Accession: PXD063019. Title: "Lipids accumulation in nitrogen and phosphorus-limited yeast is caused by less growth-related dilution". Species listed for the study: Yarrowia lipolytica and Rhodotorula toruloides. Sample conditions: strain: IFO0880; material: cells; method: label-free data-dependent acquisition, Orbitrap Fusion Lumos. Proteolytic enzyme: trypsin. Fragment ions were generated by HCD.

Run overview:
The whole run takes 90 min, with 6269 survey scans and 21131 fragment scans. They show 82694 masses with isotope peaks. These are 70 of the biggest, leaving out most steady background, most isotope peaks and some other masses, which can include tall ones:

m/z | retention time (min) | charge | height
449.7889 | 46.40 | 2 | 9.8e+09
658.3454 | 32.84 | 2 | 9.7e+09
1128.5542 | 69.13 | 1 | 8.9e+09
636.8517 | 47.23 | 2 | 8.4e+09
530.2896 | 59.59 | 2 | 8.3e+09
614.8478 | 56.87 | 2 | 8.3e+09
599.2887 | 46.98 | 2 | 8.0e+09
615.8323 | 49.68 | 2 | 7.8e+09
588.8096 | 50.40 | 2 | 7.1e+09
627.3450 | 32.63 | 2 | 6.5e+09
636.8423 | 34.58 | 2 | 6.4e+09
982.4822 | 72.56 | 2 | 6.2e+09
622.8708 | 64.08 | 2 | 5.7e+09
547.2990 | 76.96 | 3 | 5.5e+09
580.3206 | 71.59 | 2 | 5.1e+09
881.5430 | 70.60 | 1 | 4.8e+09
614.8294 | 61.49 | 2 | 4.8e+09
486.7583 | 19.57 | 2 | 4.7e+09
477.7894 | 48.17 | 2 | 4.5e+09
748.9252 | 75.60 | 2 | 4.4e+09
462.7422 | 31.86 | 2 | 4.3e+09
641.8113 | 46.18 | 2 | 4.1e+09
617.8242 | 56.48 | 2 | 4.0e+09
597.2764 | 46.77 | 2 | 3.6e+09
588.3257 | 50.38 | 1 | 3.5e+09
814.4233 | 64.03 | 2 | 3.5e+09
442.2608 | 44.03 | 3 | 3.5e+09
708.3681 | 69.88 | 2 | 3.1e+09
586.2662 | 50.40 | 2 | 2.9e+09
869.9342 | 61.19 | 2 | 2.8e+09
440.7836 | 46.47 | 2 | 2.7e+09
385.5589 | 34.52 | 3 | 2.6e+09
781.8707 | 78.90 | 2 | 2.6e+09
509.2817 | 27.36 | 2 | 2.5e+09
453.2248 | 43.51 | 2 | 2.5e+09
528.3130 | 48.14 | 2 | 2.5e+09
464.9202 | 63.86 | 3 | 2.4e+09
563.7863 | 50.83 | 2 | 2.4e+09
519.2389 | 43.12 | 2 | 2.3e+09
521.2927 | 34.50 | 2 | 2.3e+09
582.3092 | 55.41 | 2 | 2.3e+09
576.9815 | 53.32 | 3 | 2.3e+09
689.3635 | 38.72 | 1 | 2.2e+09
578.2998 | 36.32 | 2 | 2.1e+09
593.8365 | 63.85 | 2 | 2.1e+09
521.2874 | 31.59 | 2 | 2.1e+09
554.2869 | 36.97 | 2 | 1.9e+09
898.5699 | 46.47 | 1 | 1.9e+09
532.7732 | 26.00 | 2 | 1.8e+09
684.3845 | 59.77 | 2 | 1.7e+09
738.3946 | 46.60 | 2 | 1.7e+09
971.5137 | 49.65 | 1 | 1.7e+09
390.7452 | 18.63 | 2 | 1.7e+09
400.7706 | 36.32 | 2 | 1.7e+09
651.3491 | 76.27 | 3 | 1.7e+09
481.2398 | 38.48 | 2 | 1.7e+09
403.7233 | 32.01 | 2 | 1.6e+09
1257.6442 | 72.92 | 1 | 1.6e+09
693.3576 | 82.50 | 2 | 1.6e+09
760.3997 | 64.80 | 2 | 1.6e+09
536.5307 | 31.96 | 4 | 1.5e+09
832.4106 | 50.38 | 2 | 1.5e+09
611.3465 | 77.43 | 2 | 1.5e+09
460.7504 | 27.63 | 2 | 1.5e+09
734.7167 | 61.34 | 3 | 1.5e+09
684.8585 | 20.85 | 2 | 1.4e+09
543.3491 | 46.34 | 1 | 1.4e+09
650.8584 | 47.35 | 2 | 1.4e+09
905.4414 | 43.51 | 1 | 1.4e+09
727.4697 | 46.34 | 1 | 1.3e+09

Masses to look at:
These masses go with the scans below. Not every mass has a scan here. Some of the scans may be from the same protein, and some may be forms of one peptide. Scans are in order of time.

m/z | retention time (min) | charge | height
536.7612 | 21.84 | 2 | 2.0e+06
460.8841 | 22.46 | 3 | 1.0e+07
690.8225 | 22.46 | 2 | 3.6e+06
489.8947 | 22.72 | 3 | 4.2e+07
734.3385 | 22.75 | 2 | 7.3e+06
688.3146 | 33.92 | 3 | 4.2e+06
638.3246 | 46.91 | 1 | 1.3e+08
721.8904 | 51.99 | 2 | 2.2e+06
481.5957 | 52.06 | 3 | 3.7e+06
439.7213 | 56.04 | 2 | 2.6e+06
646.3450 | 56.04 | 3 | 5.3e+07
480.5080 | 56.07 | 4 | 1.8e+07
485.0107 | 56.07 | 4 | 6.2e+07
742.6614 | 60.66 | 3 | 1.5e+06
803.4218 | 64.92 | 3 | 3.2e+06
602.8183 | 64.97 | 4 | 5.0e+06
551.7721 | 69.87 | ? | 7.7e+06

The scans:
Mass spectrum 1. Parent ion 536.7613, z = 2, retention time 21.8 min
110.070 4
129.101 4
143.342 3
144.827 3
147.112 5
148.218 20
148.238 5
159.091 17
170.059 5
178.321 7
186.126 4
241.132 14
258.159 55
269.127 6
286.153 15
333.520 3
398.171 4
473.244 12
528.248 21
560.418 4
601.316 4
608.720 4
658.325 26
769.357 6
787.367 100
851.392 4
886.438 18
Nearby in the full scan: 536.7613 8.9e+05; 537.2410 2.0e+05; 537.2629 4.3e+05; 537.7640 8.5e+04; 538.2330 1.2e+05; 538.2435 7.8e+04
Peak labels:
| m/z | ion |
|---|---|
| 473.244 | y5 |
| 658.325 | y7 |
| 787.367 | y8 |
| 886.438 | y9 |
| 286.153 | b2 |
| 769.357 | y8-H2O |
| 258.159 | a2 |
| 528.248 | precursor-NH3²⁺ |
| 159.091 | imm W |
Call: WVEGQGSGPR
How sure: 0.99
Protein: Elongation factor 3 (FGENESH: predicted gene_12.28, A0A0K3CMT4)

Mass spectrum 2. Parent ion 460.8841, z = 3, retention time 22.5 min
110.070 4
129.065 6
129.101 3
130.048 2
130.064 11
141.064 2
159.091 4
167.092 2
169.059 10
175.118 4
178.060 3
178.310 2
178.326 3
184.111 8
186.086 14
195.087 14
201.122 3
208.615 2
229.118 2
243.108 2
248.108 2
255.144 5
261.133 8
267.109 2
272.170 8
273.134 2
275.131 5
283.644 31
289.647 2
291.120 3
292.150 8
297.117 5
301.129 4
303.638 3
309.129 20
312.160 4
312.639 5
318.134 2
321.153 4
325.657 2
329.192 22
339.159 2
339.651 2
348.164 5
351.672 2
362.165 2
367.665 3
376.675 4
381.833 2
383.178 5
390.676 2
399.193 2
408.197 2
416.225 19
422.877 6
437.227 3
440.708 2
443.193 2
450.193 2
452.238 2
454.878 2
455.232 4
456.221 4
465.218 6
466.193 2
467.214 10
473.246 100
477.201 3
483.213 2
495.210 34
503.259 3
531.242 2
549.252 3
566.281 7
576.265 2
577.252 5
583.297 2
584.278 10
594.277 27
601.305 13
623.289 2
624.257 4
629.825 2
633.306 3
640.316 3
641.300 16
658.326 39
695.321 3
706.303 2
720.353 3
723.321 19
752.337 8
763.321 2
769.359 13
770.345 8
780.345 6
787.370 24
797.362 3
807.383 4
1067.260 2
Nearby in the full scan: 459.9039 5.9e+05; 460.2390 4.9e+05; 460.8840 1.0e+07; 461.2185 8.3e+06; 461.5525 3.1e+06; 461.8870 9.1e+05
Against scan 1, the neutral mass is about 308.12 Da heavier. Recurring here: scan 1's y5, y7 and y8. Moved by the same mass: scan 1's b2 to 594.277 (b5 here).
Peak labels:
| m/z | ion |
|---|---|
| 175.118 | y1 |
| 272.170 | y2 |
| 329.192 | y3 |
| 416.225 | y4 |
| 208.615 | y4²⁺ |
| 473.246 | y5 |
| 601.305 | y6 |
| 658.326 | y7 |
| 787.370 | y8 |
| 195.087 | b2 |
| 309.129 | b3 |
| 495.210 | b4 |
| 248.108 | b4²⁺ |
| 594.277 | b5 |
| 723.321 | b6 |
| 362.165 | b6²⁺ |
| 780.345 | b7 |
| 390.676 | b7²⁺ |
| 483.213 | b9²⁺ |
| 255.144 | y2-NH3 |
| 399.193 | y4-NH3 |
| 455.232 | y5-H2O |
| 456.221 | y5-NH3 |
| 583.297 | y6-H2O |
| 584.278 | y6-NH3 |
| 292.150 | y6-H2O²⁺ |
| 640.316 | y7-H2O |
| 641.300 | y7-NH3 |
| 321.153 | y7-NH3²⁺ |
| 769.359 | y8-H2O |
| 770.345 | y8-NH3 |
| 291.120 | b3-H2O |
| 477.201 | b4-H2O |
| 576.265 | b5-H2O |
| 577.252 | b5-NH3 |
| 763.321 | b7-NH3 |
| 167.092 | a2 |
| 467.214 | a4 |
| 566.281 | a5 |
| 695.321 | a6 |
| 454.878 | precursor-H2O³⁺ |
| 186.086 | int. GQ |
| 201.122 | int. VE-CO |
| 229.118 | int. VE |
| 243.108 | int. GQG |
| 273.134 | int. NW-CO |
| 301.129 | int. NW |
| 110.070 | imm H |
| 159.091 | imm W |
Call: GHNWVEGQGSGPR
How sure: 0.99
Protein: Elongation factor 3 (FGENESH: predicted gene_12.28, A0A0K3CMT4)

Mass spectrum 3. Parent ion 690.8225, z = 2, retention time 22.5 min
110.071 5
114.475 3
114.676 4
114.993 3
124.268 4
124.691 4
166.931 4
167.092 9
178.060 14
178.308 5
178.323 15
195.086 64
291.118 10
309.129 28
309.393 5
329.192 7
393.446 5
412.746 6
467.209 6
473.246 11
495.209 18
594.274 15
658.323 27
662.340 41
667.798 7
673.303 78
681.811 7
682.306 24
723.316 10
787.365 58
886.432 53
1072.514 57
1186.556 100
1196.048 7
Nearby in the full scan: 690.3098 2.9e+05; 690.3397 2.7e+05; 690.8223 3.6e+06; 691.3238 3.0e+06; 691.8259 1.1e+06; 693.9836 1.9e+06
Same neutral mass as scan 2, in a different charge state and at about the same time. Recurring here: that scan's b3, b4, b5, b6, y3, y5, y7 and y8.
Peak labels:
| m/z | ion |
|---|---|
| 329.192 | y3 |
| 473.246 | y5 |
| 658.323 | y7 |
| 787.365 | y8 |
| 886.432 | y9 |
| 1072.514 | y10 |
| 1186.556 | y11 |
| 195.086 | b2 |
| 309.129 | b3 |
| 495.209 | b4 |
| 594.274 | b5 |
| 723.316 | b6 |
| 291.118 | b3-H2O |
| 167.092 | a2 |
| 467.209 | a4 |
| 681.811 | precursor-H2O²⁺ |
| 682.306 | precursor-NH3²⁺ |
| 110.071 | imm H |
Call: GHNWVEGQGSGPR
How sure: 0.99
Protein: Elongation factor 3 (FGENESH: predicted gene_12.28, A0A0K3CMT4)

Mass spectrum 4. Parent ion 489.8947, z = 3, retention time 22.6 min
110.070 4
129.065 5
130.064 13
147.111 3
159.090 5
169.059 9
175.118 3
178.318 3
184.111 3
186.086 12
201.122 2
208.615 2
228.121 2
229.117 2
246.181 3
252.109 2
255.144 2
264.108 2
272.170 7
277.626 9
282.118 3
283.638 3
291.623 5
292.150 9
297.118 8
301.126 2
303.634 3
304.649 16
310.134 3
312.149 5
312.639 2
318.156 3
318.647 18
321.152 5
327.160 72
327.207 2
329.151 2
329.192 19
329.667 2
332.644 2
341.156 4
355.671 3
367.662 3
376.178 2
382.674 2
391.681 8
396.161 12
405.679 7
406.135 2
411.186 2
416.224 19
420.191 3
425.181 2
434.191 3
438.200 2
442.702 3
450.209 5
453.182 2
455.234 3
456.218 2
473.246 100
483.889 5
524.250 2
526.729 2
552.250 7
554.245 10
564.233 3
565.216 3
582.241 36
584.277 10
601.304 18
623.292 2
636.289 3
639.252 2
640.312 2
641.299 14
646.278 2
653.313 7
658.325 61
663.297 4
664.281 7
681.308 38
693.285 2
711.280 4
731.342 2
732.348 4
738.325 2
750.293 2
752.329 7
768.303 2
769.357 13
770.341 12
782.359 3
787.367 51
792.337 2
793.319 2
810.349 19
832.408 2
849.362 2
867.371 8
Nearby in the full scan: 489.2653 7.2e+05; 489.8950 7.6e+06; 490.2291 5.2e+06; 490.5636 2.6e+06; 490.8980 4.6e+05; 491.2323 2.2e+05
Relative to scan 2, the neutral mass is about 87.03 Da heavier. Recurring here: scan 2's y2, y3, y4, y4²⁺, y5, y6, y7 and y8. Shifted by that mass, divided by the ion's charge: scan 2's b2 to 282.118 (b3 here), b3 to 396.161 (b4 here), b4 to 582.241 (b5 here), b4²⁺ to 291.623 (b5²⁺ here), b5 to 681.308 (b6 here).
Peak labels:
| m/z | ion |
|---|---|
| 175.118 | y1 |
| 272.170 | y2 |
| 329.192 | y3 |
| 416.224 | y4 |
| 208.615 | y4²⁺ |
| 473.246 | y5 |
| 601.304 | y6 |
| 658.325 | y7 |
| 329.667 | y7²⁺ |
| 787.367 | y8 |
| 282.118 | b3 |
| 396.161 | b4 |
| 582.241 | b5 |
| 291.623 | b5²⁺ |
| 681.308 | b6 |
| 341.156 | b6²⁺ |
| 810.349 | b7 |
| 405.679 | b7²⁺ |
| 867.371 | b8 |
| 434.191 | b8²⁺ |
| 526.729 | b10²⁺ |
| 255.144 | y2-NH3 |
| 455.234 | y5-H2O |
| 456.218 | y5-NH3 |
| 228.121 | y5-H2O²⁺ |
| 584.277 | y6-NH3 |
| 292.150 | y6-H2O²⁺ |
| 640.312 | y7-H2O |
| 641.299 | y7-NH3 |
| 321.152 | y7-NH3²⁺ |
| 769.357 | y8-H2O |
| 770.341 | y8-NH3 |
| 264.108 | b3-H2O |
| 564.233 | b5-H2O |
| 565.216 | b5-NH3 |
| 663.297 | b6-H2O |
| 664.281 | b6-NH3 |
| 332.644 | b6-NH3²⁺ |
| 792.337 | b7-H2O |
| 793.319 | b7-NH3 |
| 849.362 | b8-H2O |
| 425.181 | b8-H2O²⁺ |
| 554.245 | a5 |
| 653.313 | a6 |
| 782.359 | a7 |
| 483.889 | precursor-H2O³⁺ |
| 186.086 | int. GQ |
| 201.122 | int. VE-CO |
| 229.117 | int. VE |
| 252.109 | int. HN |
| 301.126 | int. NW |
| 110.070 | imm H |
| 159.090 | imm W |
Call: SGHNWVEGQGSGPR
How sure: 0.99
Protein: Elongation factor 3 (FGENESH: predicted gene_12.28, A0A0K3CMT4)

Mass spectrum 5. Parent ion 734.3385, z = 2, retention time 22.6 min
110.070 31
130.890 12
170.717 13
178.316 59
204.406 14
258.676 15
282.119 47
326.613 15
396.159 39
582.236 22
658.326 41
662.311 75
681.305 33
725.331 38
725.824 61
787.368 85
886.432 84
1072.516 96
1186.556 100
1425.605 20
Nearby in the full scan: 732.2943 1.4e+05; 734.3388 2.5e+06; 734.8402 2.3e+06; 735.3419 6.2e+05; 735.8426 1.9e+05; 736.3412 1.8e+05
Same neutral mass as scan 4, at another charge and at about the same time. Shared peaks include that scan's b3, b4, b5, b6, y7 and y8.
Peak labels:
| m/z | ion |
|---|---|
| 658.326 | y7 |
| 787.368 | y8 |
| 886.432 | y9 |
| 1072.516 | y10 |
| 1186.556 | y11 |
| 662.311 | y12²⁺ |
| 282.119 | b3 |
| 396.159 | b4 |
| 582.236 | b5 |
| 681.305 | b6 |
| 725.331 | precursor-H2O²⁺ |
| 725.824 | precursor-NH3²⁺ |
| 110.070 | imm H |
Call: SGHNWVEGQGSGPR
How sure: 0.90
Protein: Elongation factor 3 (FGENESH: predicted gene_12.28, A0A0K3CMT4)

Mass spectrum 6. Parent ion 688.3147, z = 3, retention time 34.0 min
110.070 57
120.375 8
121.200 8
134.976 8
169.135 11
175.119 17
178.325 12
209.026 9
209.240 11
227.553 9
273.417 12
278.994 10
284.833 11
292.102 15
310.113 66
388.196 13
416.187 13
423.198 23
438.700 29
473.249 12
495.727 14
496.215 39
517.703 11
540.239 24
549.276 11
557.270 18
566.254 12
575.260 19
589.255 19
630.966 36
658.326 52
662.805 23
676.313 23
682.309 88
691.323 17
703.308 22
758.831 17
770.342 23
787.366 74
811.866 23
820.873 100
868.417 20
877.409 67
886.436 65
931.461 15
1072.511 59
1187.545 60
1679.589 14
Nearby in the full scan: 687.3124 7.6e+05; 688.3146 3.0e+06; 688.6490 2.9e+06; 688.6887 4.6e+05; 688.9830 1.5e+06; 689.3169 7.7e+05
Compared with scan 5, this peptide measures about 595.26 Da heavier. Recurring here: that scan's y7, y8, y9 and y10.
Peak labels:
| m/z | ion |
|---|---|
| 175.119 | y1 |
| 473.249 | y5 |
| 658.326 | y7 |
| 787.366 | y8 |
| 886.436 | y9 |
| 1072.511 | y10 |
| 1187.545 | y11 |
| 662.805 | y12²⁺ |
| 691.323 | y13²⁺ |
| 770.342 | y15²⁺ |
| 820.873 | y16²⁺ |
| 877.409 | y17²⁺ |
| 630.966 | y18³⁺ |
| 310.113 | b3 |
| 423.198 | b4 |
| 682.309 | b7 |
| 438.700 | b9²⁺ |
| 496.215 | b10²⁺ |
| 589.255 | b11²⁺ |
| 703.308 | b13²⁺ |
| 868.417 | y9-H2O |
| 811.866 | y16-H2O²⁺ |
| 292.102 | b3-H2O |
| 110.070 | imm H |
Call: DGHLTASGHN(+0.98)WVEGQGSGPR
How sure: 0.99
Protein: Elongation factor 3 (FGENESH: predicted gene_12.28, A0A0K3CMT4)

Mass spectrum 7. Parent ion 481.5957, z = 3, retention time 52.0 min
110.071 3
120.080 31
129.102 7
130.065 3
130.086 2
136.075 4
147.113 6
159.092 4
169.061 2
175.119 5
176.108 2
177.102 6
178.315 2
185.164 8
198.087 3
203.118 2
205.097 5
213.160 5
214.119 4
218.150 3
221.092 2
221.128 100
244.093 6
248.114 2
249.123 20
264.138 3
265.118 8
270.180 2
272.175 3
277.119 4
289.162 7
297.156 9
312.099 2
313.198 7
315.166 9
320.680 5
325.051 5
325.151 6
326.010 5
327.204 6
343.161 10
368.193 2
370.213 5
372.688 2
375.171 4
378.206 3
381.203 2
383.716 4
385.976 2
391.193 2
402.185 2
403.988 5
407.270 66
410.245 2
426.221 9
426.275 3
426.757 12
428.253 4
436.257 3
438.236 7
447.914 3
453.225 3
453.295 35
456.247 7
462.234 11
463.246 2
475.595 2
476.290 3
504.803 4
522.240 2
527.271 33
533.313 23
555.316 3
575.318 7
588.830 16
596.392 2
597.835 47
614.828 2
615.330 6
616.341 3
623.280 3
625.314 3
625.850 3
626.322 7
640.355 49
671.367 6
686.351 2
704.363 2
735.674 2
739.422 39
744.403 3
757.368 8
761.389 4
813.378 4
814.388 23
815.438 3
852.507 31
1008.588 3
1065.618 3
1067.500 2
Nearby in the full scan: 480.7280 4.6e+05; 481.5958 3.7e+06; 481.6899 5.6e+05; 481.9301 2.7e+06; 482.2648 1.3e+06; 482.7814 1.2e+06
Peak labels:
| m/z | ion |
|---|---|
| 175.119 | y1 |
| 289.162 | y2 |
| 426.221 | y3 |
| 527.271 | y4 |
| 264.138 | y4²⁺ |
| 640.355 | y5 |
| 320.680 | y5²⁺ |
| 739.422 | y6 |
| 370.213 | y6²⁺ |
| 852.507 | y7 |
| 426.757 | y7²⁺ |
| 476.290 | y8²⁺ |
| 1008.588 | y9 |
| 504.803 | y9²⁺ |
| 1065.618 | y10 |
| 533.313 | y10²⁺ |
| 597.835 | y11²⁺ |
| 671.367 | y12²⁺ |
| 447.914 | y12³⁺ |
| 249.123 | b2 |
| 704.363 | b7 |
| 588.830 | y11-H2O²⁺ |
| 686.351 | b7-H2O |
| 626.322 | b12-NH3²⁺ |
| 221.128 | a2 |
| 475.595 | precursor-H2O³⁺ |
| 185.164 | int. VL-CO |
| 213.160 | int. VL |
| 214.119 | int. GGV |
| 244.093 | int. EGG |
| 270.180 | int. GVL |
| 277.119 | int. FE |
| 327.204 | int. GGVL |
| 343.161 | int. EGGV |
| 110.071 | imm H |
| 120.080 | imm F |
Call: TFEGGVLVITHNR
How sure: 0.99
Protein: Elongation factor 3 (FGENESH: predicted gene_12.28, A0A0K3CMT4)

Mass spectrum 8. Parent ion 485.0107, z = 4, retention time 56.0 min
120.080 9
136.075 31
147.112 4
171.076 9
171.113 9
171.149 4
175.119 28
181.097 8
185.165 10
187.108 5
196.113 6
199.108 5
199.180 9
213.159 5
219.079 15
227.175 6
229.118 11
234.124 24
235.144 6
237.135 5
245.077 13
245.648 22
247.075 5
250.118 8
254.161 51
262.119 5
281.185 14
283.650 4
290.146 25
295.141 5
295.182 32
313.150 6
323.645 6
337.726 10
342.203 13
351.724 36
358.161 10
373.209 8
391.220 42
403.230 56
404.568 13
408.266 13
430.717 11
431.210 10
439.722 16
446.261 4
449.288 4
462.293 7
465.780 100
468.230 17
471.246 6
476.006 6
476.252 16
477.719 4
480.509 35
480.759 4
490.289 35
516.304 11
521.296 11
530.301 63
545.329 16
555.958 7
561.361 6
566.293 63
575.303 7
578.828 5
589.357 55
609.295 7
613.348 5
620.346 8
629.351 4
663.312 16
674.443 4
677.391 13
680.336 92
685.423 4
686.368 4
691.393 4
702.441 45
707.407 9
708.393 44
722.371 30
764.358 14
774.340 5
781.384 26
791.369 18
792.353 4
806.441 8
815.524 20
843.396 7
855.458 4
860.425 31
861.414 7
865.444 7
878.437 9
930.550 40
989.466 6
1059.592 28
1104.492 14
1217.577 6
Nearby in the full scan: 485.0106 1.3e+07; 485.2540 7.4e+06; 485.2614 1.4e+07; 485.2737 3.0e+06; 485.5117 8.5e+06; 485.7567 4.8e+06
Peak labels:
| m/z | ion |
|---|---|
| 175.119 | y1 |
| 290.146 | y2 |
| 403.230 | y3 |
| 566.293 | y4 |
| 283.650 | y4²⁺ |
| 680.336 | y5 |
| 781.384 | y6 |
| 878.437 | y7 |
| 439.722 | y7²⁺ |
| 254.161 | b2 |
| 391.220 | b3 |
| 196.113 | b3²⁺ |
| 490.289 | b4 |
| 245.648 | b4²⁺ |
| 589.357 | b5 |
| 295.182 | b5²⁺ |
| 702.441 | b6 |
| 351.724 | b6²⁺ |
| 815.524 | b7 |
| 408.266 | b7²⁺ |
| 930.550 | b8 |
| 465.780 | b8²⁺ |
| 1059.592 | b9 |
| 530.301 | b9²⁺ |
| 578.828 | b10²⁺ |
| 629.351 | b11²⁺ |
| 686.368 | b12²⁺ |
| 663.312 | y5-NH3 |
| 764.358 | y6-NH3 |
| 860.425 | y7-H2O |
| 861.414 | y7-NH3 |
| 430.717 | y7-H2O²⁺ |
| 431.210 | y7-NH3²⁺ |
| 989.466 | y8-H2O |
| 1104.492 | y9-H2O |
| 1217.577 | y10-H2O |
| 609.295 | y10-H2O²⁺ |
| 237.135 | b2-NH3 |
| 373.209 | b3-H2O |
| 187.108 | b3-H2O²⁺ |
| 521.296 | b9-H2O²⁺ |
| 620.346 | b11-H2O²⁺ |
| 462.293 | a4 |
| 561.361 | a5 |
| 674.443 | a6 |
| 480.509 | precursor-H2O⁴⁺ |
| 480.759 | precursor-NH3⁴⁺ |
| 171.113 | int. PT-CO |
| 181.097 | int. PT-H2O |
| 185.165 | int. VI-CO |
| 199.108 | int. PT |
| 199.180 | int. IL-CO |
| 213.159 | int. VI |
| 227.175 | int. IL |
| 229.118 | int. LD |
| 245.077 | int. DE |
| 295.141 | int. PTN-H2O |
| 313.150 | int. PTN |
| 342.203 | int. ILD |
| 358.161 | int. LDE |
| 449.288 | int. HVVI |
| 471.246 | int. ILDE |
| 136.075 | imm Y |
Call: RPHVVILDEPTNYLDR
How sure: 0.99
Protein: Elongation factor 3 (FGENESH: predicted gene_12.28, A0A0K3CMT4)

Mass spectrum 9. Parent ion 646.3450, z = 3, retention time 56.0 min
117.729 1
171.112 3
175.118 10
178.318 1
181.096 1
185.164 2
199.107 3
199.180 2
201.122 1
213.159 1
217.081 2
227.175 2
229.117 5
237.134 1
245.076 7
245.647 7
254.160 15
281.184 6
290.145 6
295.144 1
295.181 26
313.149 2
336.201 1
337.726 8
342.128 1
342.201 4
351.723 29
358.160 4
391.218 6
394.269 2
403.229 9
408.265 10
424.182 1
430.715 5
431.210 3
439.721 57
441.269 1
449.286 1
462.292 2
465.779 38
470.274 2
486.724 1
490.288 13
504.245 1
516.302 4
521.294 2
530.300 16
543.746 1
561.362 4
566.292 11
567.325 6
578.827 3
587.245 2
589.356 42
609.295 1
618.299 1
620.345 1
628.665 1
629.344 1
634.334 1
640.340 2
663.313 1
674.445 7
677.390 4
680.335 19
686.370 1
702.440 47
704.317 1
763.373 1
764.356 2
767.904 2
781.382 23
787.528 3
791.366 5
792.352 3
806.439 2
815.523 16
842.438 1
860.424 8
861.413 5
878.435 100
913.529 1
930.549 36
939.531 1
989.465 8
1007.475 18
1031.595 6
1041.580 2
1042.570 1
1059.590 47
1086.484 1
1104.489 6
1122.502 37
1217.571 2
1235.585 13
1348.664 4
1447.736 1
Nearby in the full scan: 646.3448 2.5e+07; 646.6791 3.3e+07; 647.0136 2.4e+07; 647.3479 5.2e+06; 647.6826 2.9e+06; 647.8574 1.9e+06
Same neutral mass as scan 8, in a different charge state and at about the same time. The peaks in common include scan 8's y1, y2, y3, y4, y5, y6, y7 and y7²⁺.
Peak labels:
| m/z | ion |
|---|---|
| 175.118 | y1 |
| 290.145 | y2 |
| 403.229 | y3 |
| 566.292 | y4 |
| 680.335 | y5 |
| 781.382 | y6 |
| 878.435 | y7 |
| 439.721 | y7²⁺ |
| 1007.475 | y8 |
| 504.245 | y8²⁺ |
| 1122.502 | y9 |
| 1235.585 | y10 |
| 618.299 | y10²⁺ |
| 1348.664 | y11 |
| 1447.736 | y12 |
| 842.438 | y14²⁺ |
| 254.160 | b2 |
| 391.218 | b3 |
| 490.288 | b4 |
| 245.647 | b4²⁺ |
| 589.356 | b5 |
| 295.181 | b5²⁺ |
| 702.440 | b6 |
| 351.723 | b6²⁺ |
| 815.523 | b7 |
| 408.265 | b7²⁺ |
| 930.549 | b8 |
| 465.779 | b8²⁺ |
| 1059.590 | b9 |
| 530.300 | b9²⁺ |
| 578.827 | b10²⁺ |
| 629.344 | b11²⁺ |
| 686.370 | b12²⁺ |
| 767.904 | b13²⁺ |
| 663.313 | y5-NH3 |
| 763.373 | y6-H2O |
| 764.356 | y6-NH3 |
| 860.424 | y7-H2O |
| 861.413 | y7-NH3 |
| 430.715 | y7-H2O²⁺ |
| 431.210 | y7-NH3²⁺ |
| 989.465 | y8-H2O |
| 1104.489 | y9-H2O |
| 1217.571 | y10-H2O |
| 609.295 | y10-H2O²⁺ |
| 237.134 | b2-NH3 |
| 913.529 | b8-NH3 |
| 1041.580 | b9-H2O |
| 1042.570 | b9-NH3 |
| 521.294 | b9-H2O²⁺ |
| 620.345 | b11-H2O²⁺ |
| 462.292 | a4 |
| 561.362 | a5 |
| 674.445 | a6 |
| 787.528 | a7 |
| 1031.595 | a9 |
| 640.340 | precursor-H2O³⁺ |
| 171.112 | int. PT-CO |
| 181.096 | int. PT-H2O |
| 185.164 | int. VI-CO |
| 199.107 | int. PT |
| 199.180 | int. IL-CO |
| 201.122 | int. LD-CO |
| 213.159 | int. VI |
| 217.081 | int. DE-CO |
| 227.175 | int. IL |
| 229.117 | int. LD |
| 245.076 | int. DE |
| 313.149 | int. PTN |
| 336.201 | int. HVV |
| 342.128 | int. DEP |
| 342.201 | int. ILD |
| 358.160 | int. LDE |
| 441.269 | int. VILD |
| 449.286 | int. HVVI |
Call: RPHVVILDEPTNYLDR
How sure: 0.99
Protein: Elongation factor 3 (FGENESH: predicted gene_12.28, A0A0K3CMT4)

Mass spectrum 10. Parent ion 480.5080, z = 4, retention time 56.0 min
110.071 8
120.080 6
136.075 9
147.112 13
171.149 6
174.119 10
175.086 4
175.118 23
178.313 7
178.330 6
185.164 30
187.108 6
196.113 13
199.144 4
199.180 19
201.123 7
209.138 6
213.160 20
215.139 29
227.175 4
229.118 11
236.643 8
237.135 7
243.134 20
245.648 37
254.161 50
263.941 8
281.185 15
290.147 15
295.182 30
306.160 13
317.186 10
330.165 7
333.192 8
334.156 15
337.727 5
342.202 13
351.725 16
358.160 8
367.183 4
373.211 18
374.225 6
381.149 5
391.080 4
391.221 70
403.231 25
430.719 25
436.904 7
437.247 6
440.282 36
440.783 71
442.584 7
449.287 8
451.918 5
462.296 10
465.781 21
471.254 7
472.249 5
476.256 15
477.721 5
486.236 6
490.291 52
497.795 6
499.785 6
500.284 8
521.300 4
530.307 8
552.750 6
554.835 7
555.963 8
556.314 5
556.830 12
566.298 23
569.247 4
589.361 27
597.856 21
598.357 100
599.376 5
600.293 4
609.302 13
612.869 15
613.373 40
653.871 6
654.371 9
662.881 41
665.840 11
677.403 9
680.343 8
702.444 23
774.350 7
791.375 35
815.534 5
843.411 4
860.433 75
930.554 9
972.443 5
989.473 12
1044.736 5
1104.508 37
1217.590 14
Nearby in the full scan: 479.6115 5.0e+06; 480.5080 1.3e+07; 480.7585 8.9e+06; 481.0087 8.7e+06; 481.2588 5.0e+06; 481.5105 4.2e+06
Against scan 9, this peptide measures about 18.01 Da lighter. Recurring here: scan 9's b8, b8²⁺, b9²⁺, y1, y2, y3, y4 and y5. Moved by the same mass, divided by the ion's charge: scan 9's y7 to 860.433, y7²⁺ to 430.719, y8 to 989.473, y9 to 1104.508, y10 to 1217.590.
Peak labels:
| m/z | ion |
|---|---|
| 175.118 | y1 |
| 290.147 | y2 |
| 403.231 | y3 |
| 566.298 | y4 |
| 680.343 | y5 |
| 860.433 | y7 |
| 430.719 | y7²⁺ |
| 989.473 | y8 |
| 1104.508 | y9 |
| 552.750 | y9²⁺ |
| 1217.590 | y10 |
| 609.302 | y10²⁺ |
| 665.840 | y11²⁺ |
| 555.963 | y14³⁺ |
| 254.161 | b2 |
| 391.221 | b3 |
| 196.113 | b3²⁺ |
| 490.291 | b4 |
| 245.648 | b4²⁺ |
| 589.361 | b5 |
| 295.182 | b5²⁺ |
| 702.444 | b6 |
| 351.725 | b6²⁺ |
| 815.534 | b7 |
| 930.554 | b8 |
| 465.781 | b8²⁺ |
| 530.307 | b9²⁺ |
| 451.918 | b12³⁺ |
| 843.411 | y7-NH3 |
| 972.443 | y8-NH3 |
| 486.236 | y8-H2O²⁺ |
| 600.293 | y10-H2O²⁺ |
| 237.135 | b2-NH3 |
| 373.211 | b3-H2O |
| 187.108 | b3-H2O²⁺ |
| 236.643 | b4-H2O²⁺ |
| 521.300 | b9-H2O²⁺ |
| 462.296 | a4 |
| 476.256 | precursor-NH3⁴⁺ |
| 171.149 | int. VV-CO |
| 185.164 | int. VI-CO |
| 199.144 | int. VV |
| 199.180 | int. IL-CO |
| 201.123 | int. LD-CO |
| 213.160 | int. VI |
| 227.175 | int. IL |
| 229.118 | int. LD |
| 342.202 | int. ILD |
| 358.160 | int. LDE |
| 449.287 | int. HVVI |
| 110.071 | imm H |
| 136.075 | imm Y |
Call: RPHVVILDEPT(-18.01)NYLDR
How sure: 0.85
Protein: Elongation factor 3 (FGENESH: predicted gene_12.28, A0A0K3CMT4)

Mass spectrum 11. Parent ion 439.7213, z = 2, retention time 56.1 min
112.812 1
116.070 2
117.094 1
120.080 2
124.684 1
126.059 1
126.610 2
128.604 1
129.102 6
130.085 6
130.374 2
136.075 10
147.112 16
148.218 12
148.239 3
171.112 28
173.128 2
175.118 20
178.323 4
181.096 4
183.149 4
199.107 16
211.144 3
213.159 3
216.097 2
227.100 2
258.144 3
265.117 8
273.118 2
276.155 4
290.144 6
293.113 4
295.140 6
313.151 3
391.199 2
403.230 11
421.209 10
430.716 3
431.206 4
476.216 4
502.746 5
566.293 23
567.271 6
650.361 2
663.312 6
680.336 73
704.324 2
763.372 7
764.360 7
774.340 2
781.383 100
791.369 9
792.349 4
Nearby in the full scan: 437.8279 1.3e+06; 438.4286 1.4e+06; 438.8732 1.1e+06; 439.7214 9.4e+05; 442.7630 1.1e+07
Compared with scan 9, this peptide measures about 1058.59 Da lighter. The two peak together, so the shorter may have broken off the longer in the ion source. Shared peaks include scan 9's y1, y2, y3, y4, y5 and y6.
Peak labels:
| m/z | ion |
|---|---|
| 175.118 | y1 |
| 290.144 | y2 |
| 403.230 | y3 |
| 566.293 | y4 |
| 680.336 | y5 |
| 781.383 | y6 |
| 391.199 | y6²⁺ |
| 199.107 | b2 |
| 313.151 | b3 |
| 476.216 | b4 |
| 704.324 | b6 |
| 273.118 | y2-NH3 |
| 663.312 | y5-NH3 |
| 763.372 | y6-H2O |
| 764.360 | y6-NH3 |
| 181.096 | b2-H2O |
| 295.140 | b3-H2O |
| 171.112 | a2 |
| 430.716 | precursor-H2O²⁺ |
| 431.206 | precursor-NH3²⁺ |
| 216.097 | int. TN |
| 136.075 | imm Y |
Call: PTNYLDR
How sure: 0.99
Protein: Elongation factor 3 (FGENESH: predicted gene_12.28, A0A0K3CMT4)

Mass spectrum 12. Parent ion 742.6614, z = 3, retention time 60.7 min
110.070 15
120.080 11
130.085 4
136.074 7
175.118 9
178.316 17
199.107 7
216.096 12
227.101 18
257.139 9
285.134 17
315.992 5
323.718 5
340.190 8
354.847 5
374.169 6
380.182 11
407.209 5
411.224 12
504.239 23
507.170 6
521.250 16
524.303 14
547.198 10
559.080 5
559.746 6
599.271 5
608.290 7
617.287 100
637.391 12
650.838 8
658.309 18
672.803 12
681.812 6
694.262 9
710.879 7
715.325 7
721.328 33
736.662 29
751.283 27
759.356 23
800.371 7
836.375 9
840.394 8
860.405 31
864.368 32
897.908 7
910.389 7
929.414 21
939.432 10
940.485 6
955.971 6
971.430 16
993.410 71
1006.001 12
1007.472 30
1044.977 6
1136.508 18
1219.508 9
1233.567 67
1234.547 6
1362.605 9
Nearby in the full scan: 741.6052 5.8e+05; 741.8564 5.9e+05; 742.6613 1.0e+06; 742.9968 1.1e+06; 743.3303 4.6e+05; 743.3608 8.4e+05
Peak labels:
| m/z | ion |
|---|---|
| 175.118 | y1 |
| 407.209 | y3 |
| 521.250 | y4 |
| 658.309 | y5 |
| 759.356 | y6 |
| 380.182 | y6²⁺ |
| 860.405 | y7 |
| 1007.472 | y8 |
| 504.239 | y8²⁺ |
| 1136.508 | y9 |
| 1233.567 | y10 |
| 617.287 | y10²⁺ |
| 1362.605 | y11 |
| 681.812 | y11²⁺ |
| 840.394 | y14²⁺ |
| 897.908 | y15²⁺ |
| 971.430 | y16²⁺ |
| 285.134 | b2 |
| 547.198 | b4 |
| 694.262 | b5 |
| 751.283 | b6 |
| 864.368 | b7 |
| 993.410 | b8 |
| 1219.508 | b10 |
| 910.389 | b15²⁺ |
| 672.803 | y11-H2O²⁺ |
| 939.432 | y16-CH4SO²⁺ |
| 800.371 | b7-CH4SO |
| 929.414 | b8-CH4SO |
| 257.139 | a2 |
| 836.375 | a7 |
| 721.328 | precursor-CH4SO³⁺ |
| 736.662 | precursor-H2O³⁺ |
| 199.107 | int. EP-CO |
| 216.096 | int. NT |
| 227.101 | int. EP |
| 374.169 | int. PEF |
| 110.070 | imm H |
| 120.080 | imm F |
Call: HFM(+15.99)DFGLEPEFTTHNTMR
How sure: 0.99
Protein: Elongation factor 3 (FGENESH: predicted gene_12.28, A0A0K3CMT4)

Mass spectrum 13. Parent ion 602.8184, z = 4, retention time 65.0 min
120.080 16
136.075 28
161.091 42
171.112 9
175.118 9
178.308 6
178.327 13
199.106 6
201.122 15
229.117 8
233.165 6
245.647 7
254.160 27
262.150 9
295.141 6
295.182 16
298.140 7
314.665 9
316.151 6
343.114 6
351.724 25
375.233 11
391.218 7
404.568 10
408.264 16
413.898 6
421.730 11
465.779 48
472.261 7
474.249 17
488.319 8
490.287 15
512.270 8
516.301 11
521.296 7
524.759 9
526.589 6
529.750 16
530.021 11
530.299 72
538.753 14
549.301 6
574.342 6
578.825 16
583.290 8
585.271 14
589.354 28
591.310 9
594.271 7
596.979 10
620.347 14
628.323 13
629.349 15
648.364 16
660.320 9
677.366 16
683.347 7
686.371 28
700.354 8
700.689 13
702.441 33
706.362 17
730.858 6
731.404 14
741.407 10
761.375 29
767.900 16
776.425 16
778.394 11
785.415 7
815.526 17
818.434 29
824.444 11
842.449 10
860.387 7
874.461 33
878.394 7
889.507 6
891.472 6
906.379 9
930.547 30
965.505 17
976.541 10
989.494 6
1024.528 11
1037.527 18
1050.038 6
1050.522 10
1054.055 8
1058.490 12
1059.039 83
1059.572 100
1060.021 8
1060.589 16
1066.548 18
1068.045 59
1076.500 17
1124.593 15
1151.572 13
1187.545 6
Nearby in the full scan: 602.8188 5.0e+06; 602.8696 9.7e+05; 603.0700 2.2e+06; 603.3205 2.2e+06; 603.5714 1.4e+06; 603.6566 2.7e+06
Relative to scan 8, this peptide measures about 471.23 Da heavier. The peaks in common include that scan's b7, b7²⁺, b8, b8²⁺, b9²⁺, b10²⁺, b11²⁺ and b12²⁺. Shifted by that mass: that scan's y2 to 761.375 (y7 here), y3 to 874.461 (y8 here), y4 to 1037.527 (y9 here), y5 to 1151.572 (y10 here).
Peak labels:
| m/z | ion |
|---|---|
| 161.091 | y2 |
| 761.375 | y7 |
| 874.461 | y8 |
| 1037.527 | y9 |
| 1151.572 | y10 |
| 254.160 | b2 |
| 391.218 | b3 |
| 490.287 | b4 |
| 245.647 | b4²⁺ |
| 589.354 | b5 |
| 295.182 | b5²⁺ |
| 702.441 | b6 |
| 351.724 | b6²⁺ |
| 815.526 | b7 |
| 408.264 | b7²⁺ |
| 930.547 | b8 |
| 465.779 | b8²⁺ |
| 530.299 | b9²⁺ |
| 578.825 | b10²⁺ |
| 629.349 | b11²⁺ |
| 686.371 | b12²⁺ |
| 767.900 | b13²⁺ |
| 512.270 | b13³⁺ |
| 824.444 | b14²⁺ |
| 1024.528 | b17²⁺ |
| 683.347 | b17³⁺ |
| 1068.045 | b18²⁺ |
| 1124.593 | b19²⁺ |
| 730.858 | y13-H2O²⁺ |
| 521.296 | b9-H2O²⁺ |
| 620.347 | b11-H2O²⁺ |
| 677.366 | b12-H2O²⁺ |
| 1059.039 | b18-H2O²⁺ |
| 171.112 | int. PT-CO |
| 199.106 | int. PT |
| 201.122 | int. SL |
| 229.117 | int. LD |
| 136.075 | imm Y |
Call: RPHVVILDEPTNYLDRESLAA
How sure: 0.99
Protein: Elongation factor 3 (FGENESH: predicted gene_12.28, A0A0K3CMT4)

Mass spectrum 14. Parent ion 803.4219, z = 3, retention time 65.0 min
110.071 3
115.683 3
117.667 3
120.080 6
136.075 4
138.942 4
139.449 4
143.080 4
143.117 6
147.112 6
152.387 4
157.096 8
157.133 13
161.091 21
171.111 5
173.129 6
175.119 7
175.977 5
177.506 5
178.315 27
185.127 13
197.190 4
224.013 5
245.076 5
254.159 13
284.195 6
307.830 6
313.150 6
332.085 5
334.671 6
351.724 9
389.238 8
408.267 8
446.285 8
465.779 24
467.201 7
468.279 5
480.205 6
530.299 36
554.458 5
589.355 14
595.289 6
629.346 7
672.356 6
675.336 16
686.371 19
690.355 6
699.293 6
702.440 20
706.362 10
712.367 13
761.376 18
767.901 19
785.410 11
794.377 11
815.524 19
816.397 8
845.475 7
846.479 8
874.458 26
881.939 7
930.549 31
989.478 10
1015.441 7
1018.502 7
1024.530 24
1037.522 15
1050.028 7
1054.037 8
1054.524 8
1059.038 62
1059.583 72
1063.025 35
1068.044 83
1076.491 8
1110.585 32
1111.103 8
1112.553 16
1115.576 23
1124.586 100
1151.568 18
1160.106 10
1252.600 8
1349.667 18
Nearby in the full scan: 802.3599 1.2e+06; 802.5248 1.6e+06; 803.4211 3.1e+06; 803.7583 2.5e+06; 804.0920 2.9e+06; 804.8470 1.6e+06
The same neutral mass as scan 13, in a different charge state and at about the same time. Shared peaks include that scan's b17²⁺, b18²⁺, b19²⁺, y2, y7, y8, y9 and y10.
Peak labels:
| m/z | ion |
|---|---|
| 161.091 | y2 |
| 761.376 | y7 |
| 874.458 | y8 |
| 1037.522 | y9 |
| 1151.568 | y10 |
| 1349.667 | y12 |
| 675.336 | y12²⁺ |
| 254.159 | b2 |
| 589.355 | b5 |
| 702.440 | b6 |
| 351.724 | b6²⁺ |
| 815.524 | b7 |
| 408.267 | b7²⁺ |
| 930.549 | b8 |
| 465.779 | b8²⁺ |
| 1059.583 | b9 |
| 530.299 | b9²⁺ |
| 629.346 | b11²⁺ |
| 686.371 | b12²⁺ |
| 767.901 | b13²⁺ |
| 1024.530 | b17²⁺ |
| 1068.044 | b18²⁺ |
| 1124.586 | b19²⁺ |
| 1160.106 | b20²⁺ |
| 143.080 | y2-H2O |
| 1059.038 | b18-H2O²⁺ |
| 1115.576 | b19-H2O²⁺ |
| 157.133 | int. LA-CO |
| 185.127 | int. LA |
| 245.076 | int. DE |
| 313.150 | int. PTN |
| 110.071 | imm H |
| 136.075 | imm Y |
Call: RPHVVILDEPTNYLDRESLAA
How sure: 0.99
Protein: Elongation factor 3 (FGENESH: predicted gene_12.28, A0A0K3CMT4)

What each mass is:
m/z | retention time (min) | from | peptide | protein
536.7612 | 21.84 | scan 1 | WVEGQGSGPR | Elongation factor 3 (A0A0K3CMT4)
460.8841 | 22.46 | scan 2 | GHNWVEGQGSGPR | Elongation factor 3 (A0A0K3CMT4)
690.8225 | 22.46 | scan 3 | GHNWVEGQGSGPR | Elongation factor 3 (A0A0K3CMT4)
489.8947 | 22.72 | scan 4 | SGHNWVEGQGSGPR | Elongation factor 3 (A0A0K3CMT4)
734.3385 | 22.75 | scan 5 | SGHNWVEGQGSGPR | Elongation factor 3 (A0A0K3CMT4)
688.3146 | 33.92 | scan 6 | DGHLTASGHN(+0.98)WVEGQGSGPR | Elongation factor 3 (A0A0K3CMT4)
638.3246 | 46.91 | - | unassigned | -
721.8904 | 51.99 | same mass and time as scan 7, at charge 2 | TFEGGVLVITHNR | Elongation factor 3 (A0A0K3CMT4)
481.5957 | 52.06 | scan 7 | TFEGGVLVITHNR | Elongation factor 3 (A0A0K3CMT4)
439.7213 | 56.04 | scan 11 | PTNYLDR | Elongation factor 3 (A0A0K3CMT4)
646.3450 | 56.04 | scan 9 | RPHVVILDEPTNYLDR | Elongation factor 3 (A0A0K3CMT4)
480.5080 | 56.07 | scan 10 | RPHVVILDEPT(-18.01)NYLDR | Elongation factor 3 (A0A0K3CMT4)
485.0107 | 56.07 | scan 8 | RPHVVILDEPTNYLDR | Elongation factor 3 (A0A0K3CMT4)
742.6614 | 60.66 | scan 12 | HFM(+15.99)DFGLEPEFTTHNTMR | Elongation factor 3 (A0A0K3CMT4)
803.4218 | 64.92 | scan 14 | RPHVVILDEPTNYLDRESLAA | Elongation factor 3 (A0A0K3CMT4)
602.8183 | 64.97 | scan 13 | RPHVVILDEPTNYLDRESLAA | Elongation factor 3 (A0A0K3CMT4)
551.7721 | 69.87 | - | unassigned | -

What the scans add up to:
- Scans 1, 2, 3, 4, 5, 6, 7, 8, 9, 10, 11, 12, 13 and 14: 9 peptides of Elongation factor 3 (FGENESH: predicted gene_12.28, A0A0K3CMT4). These scans cover residues 908-925, 944-964, 971-983 and 998-1017 of its 1073 residues.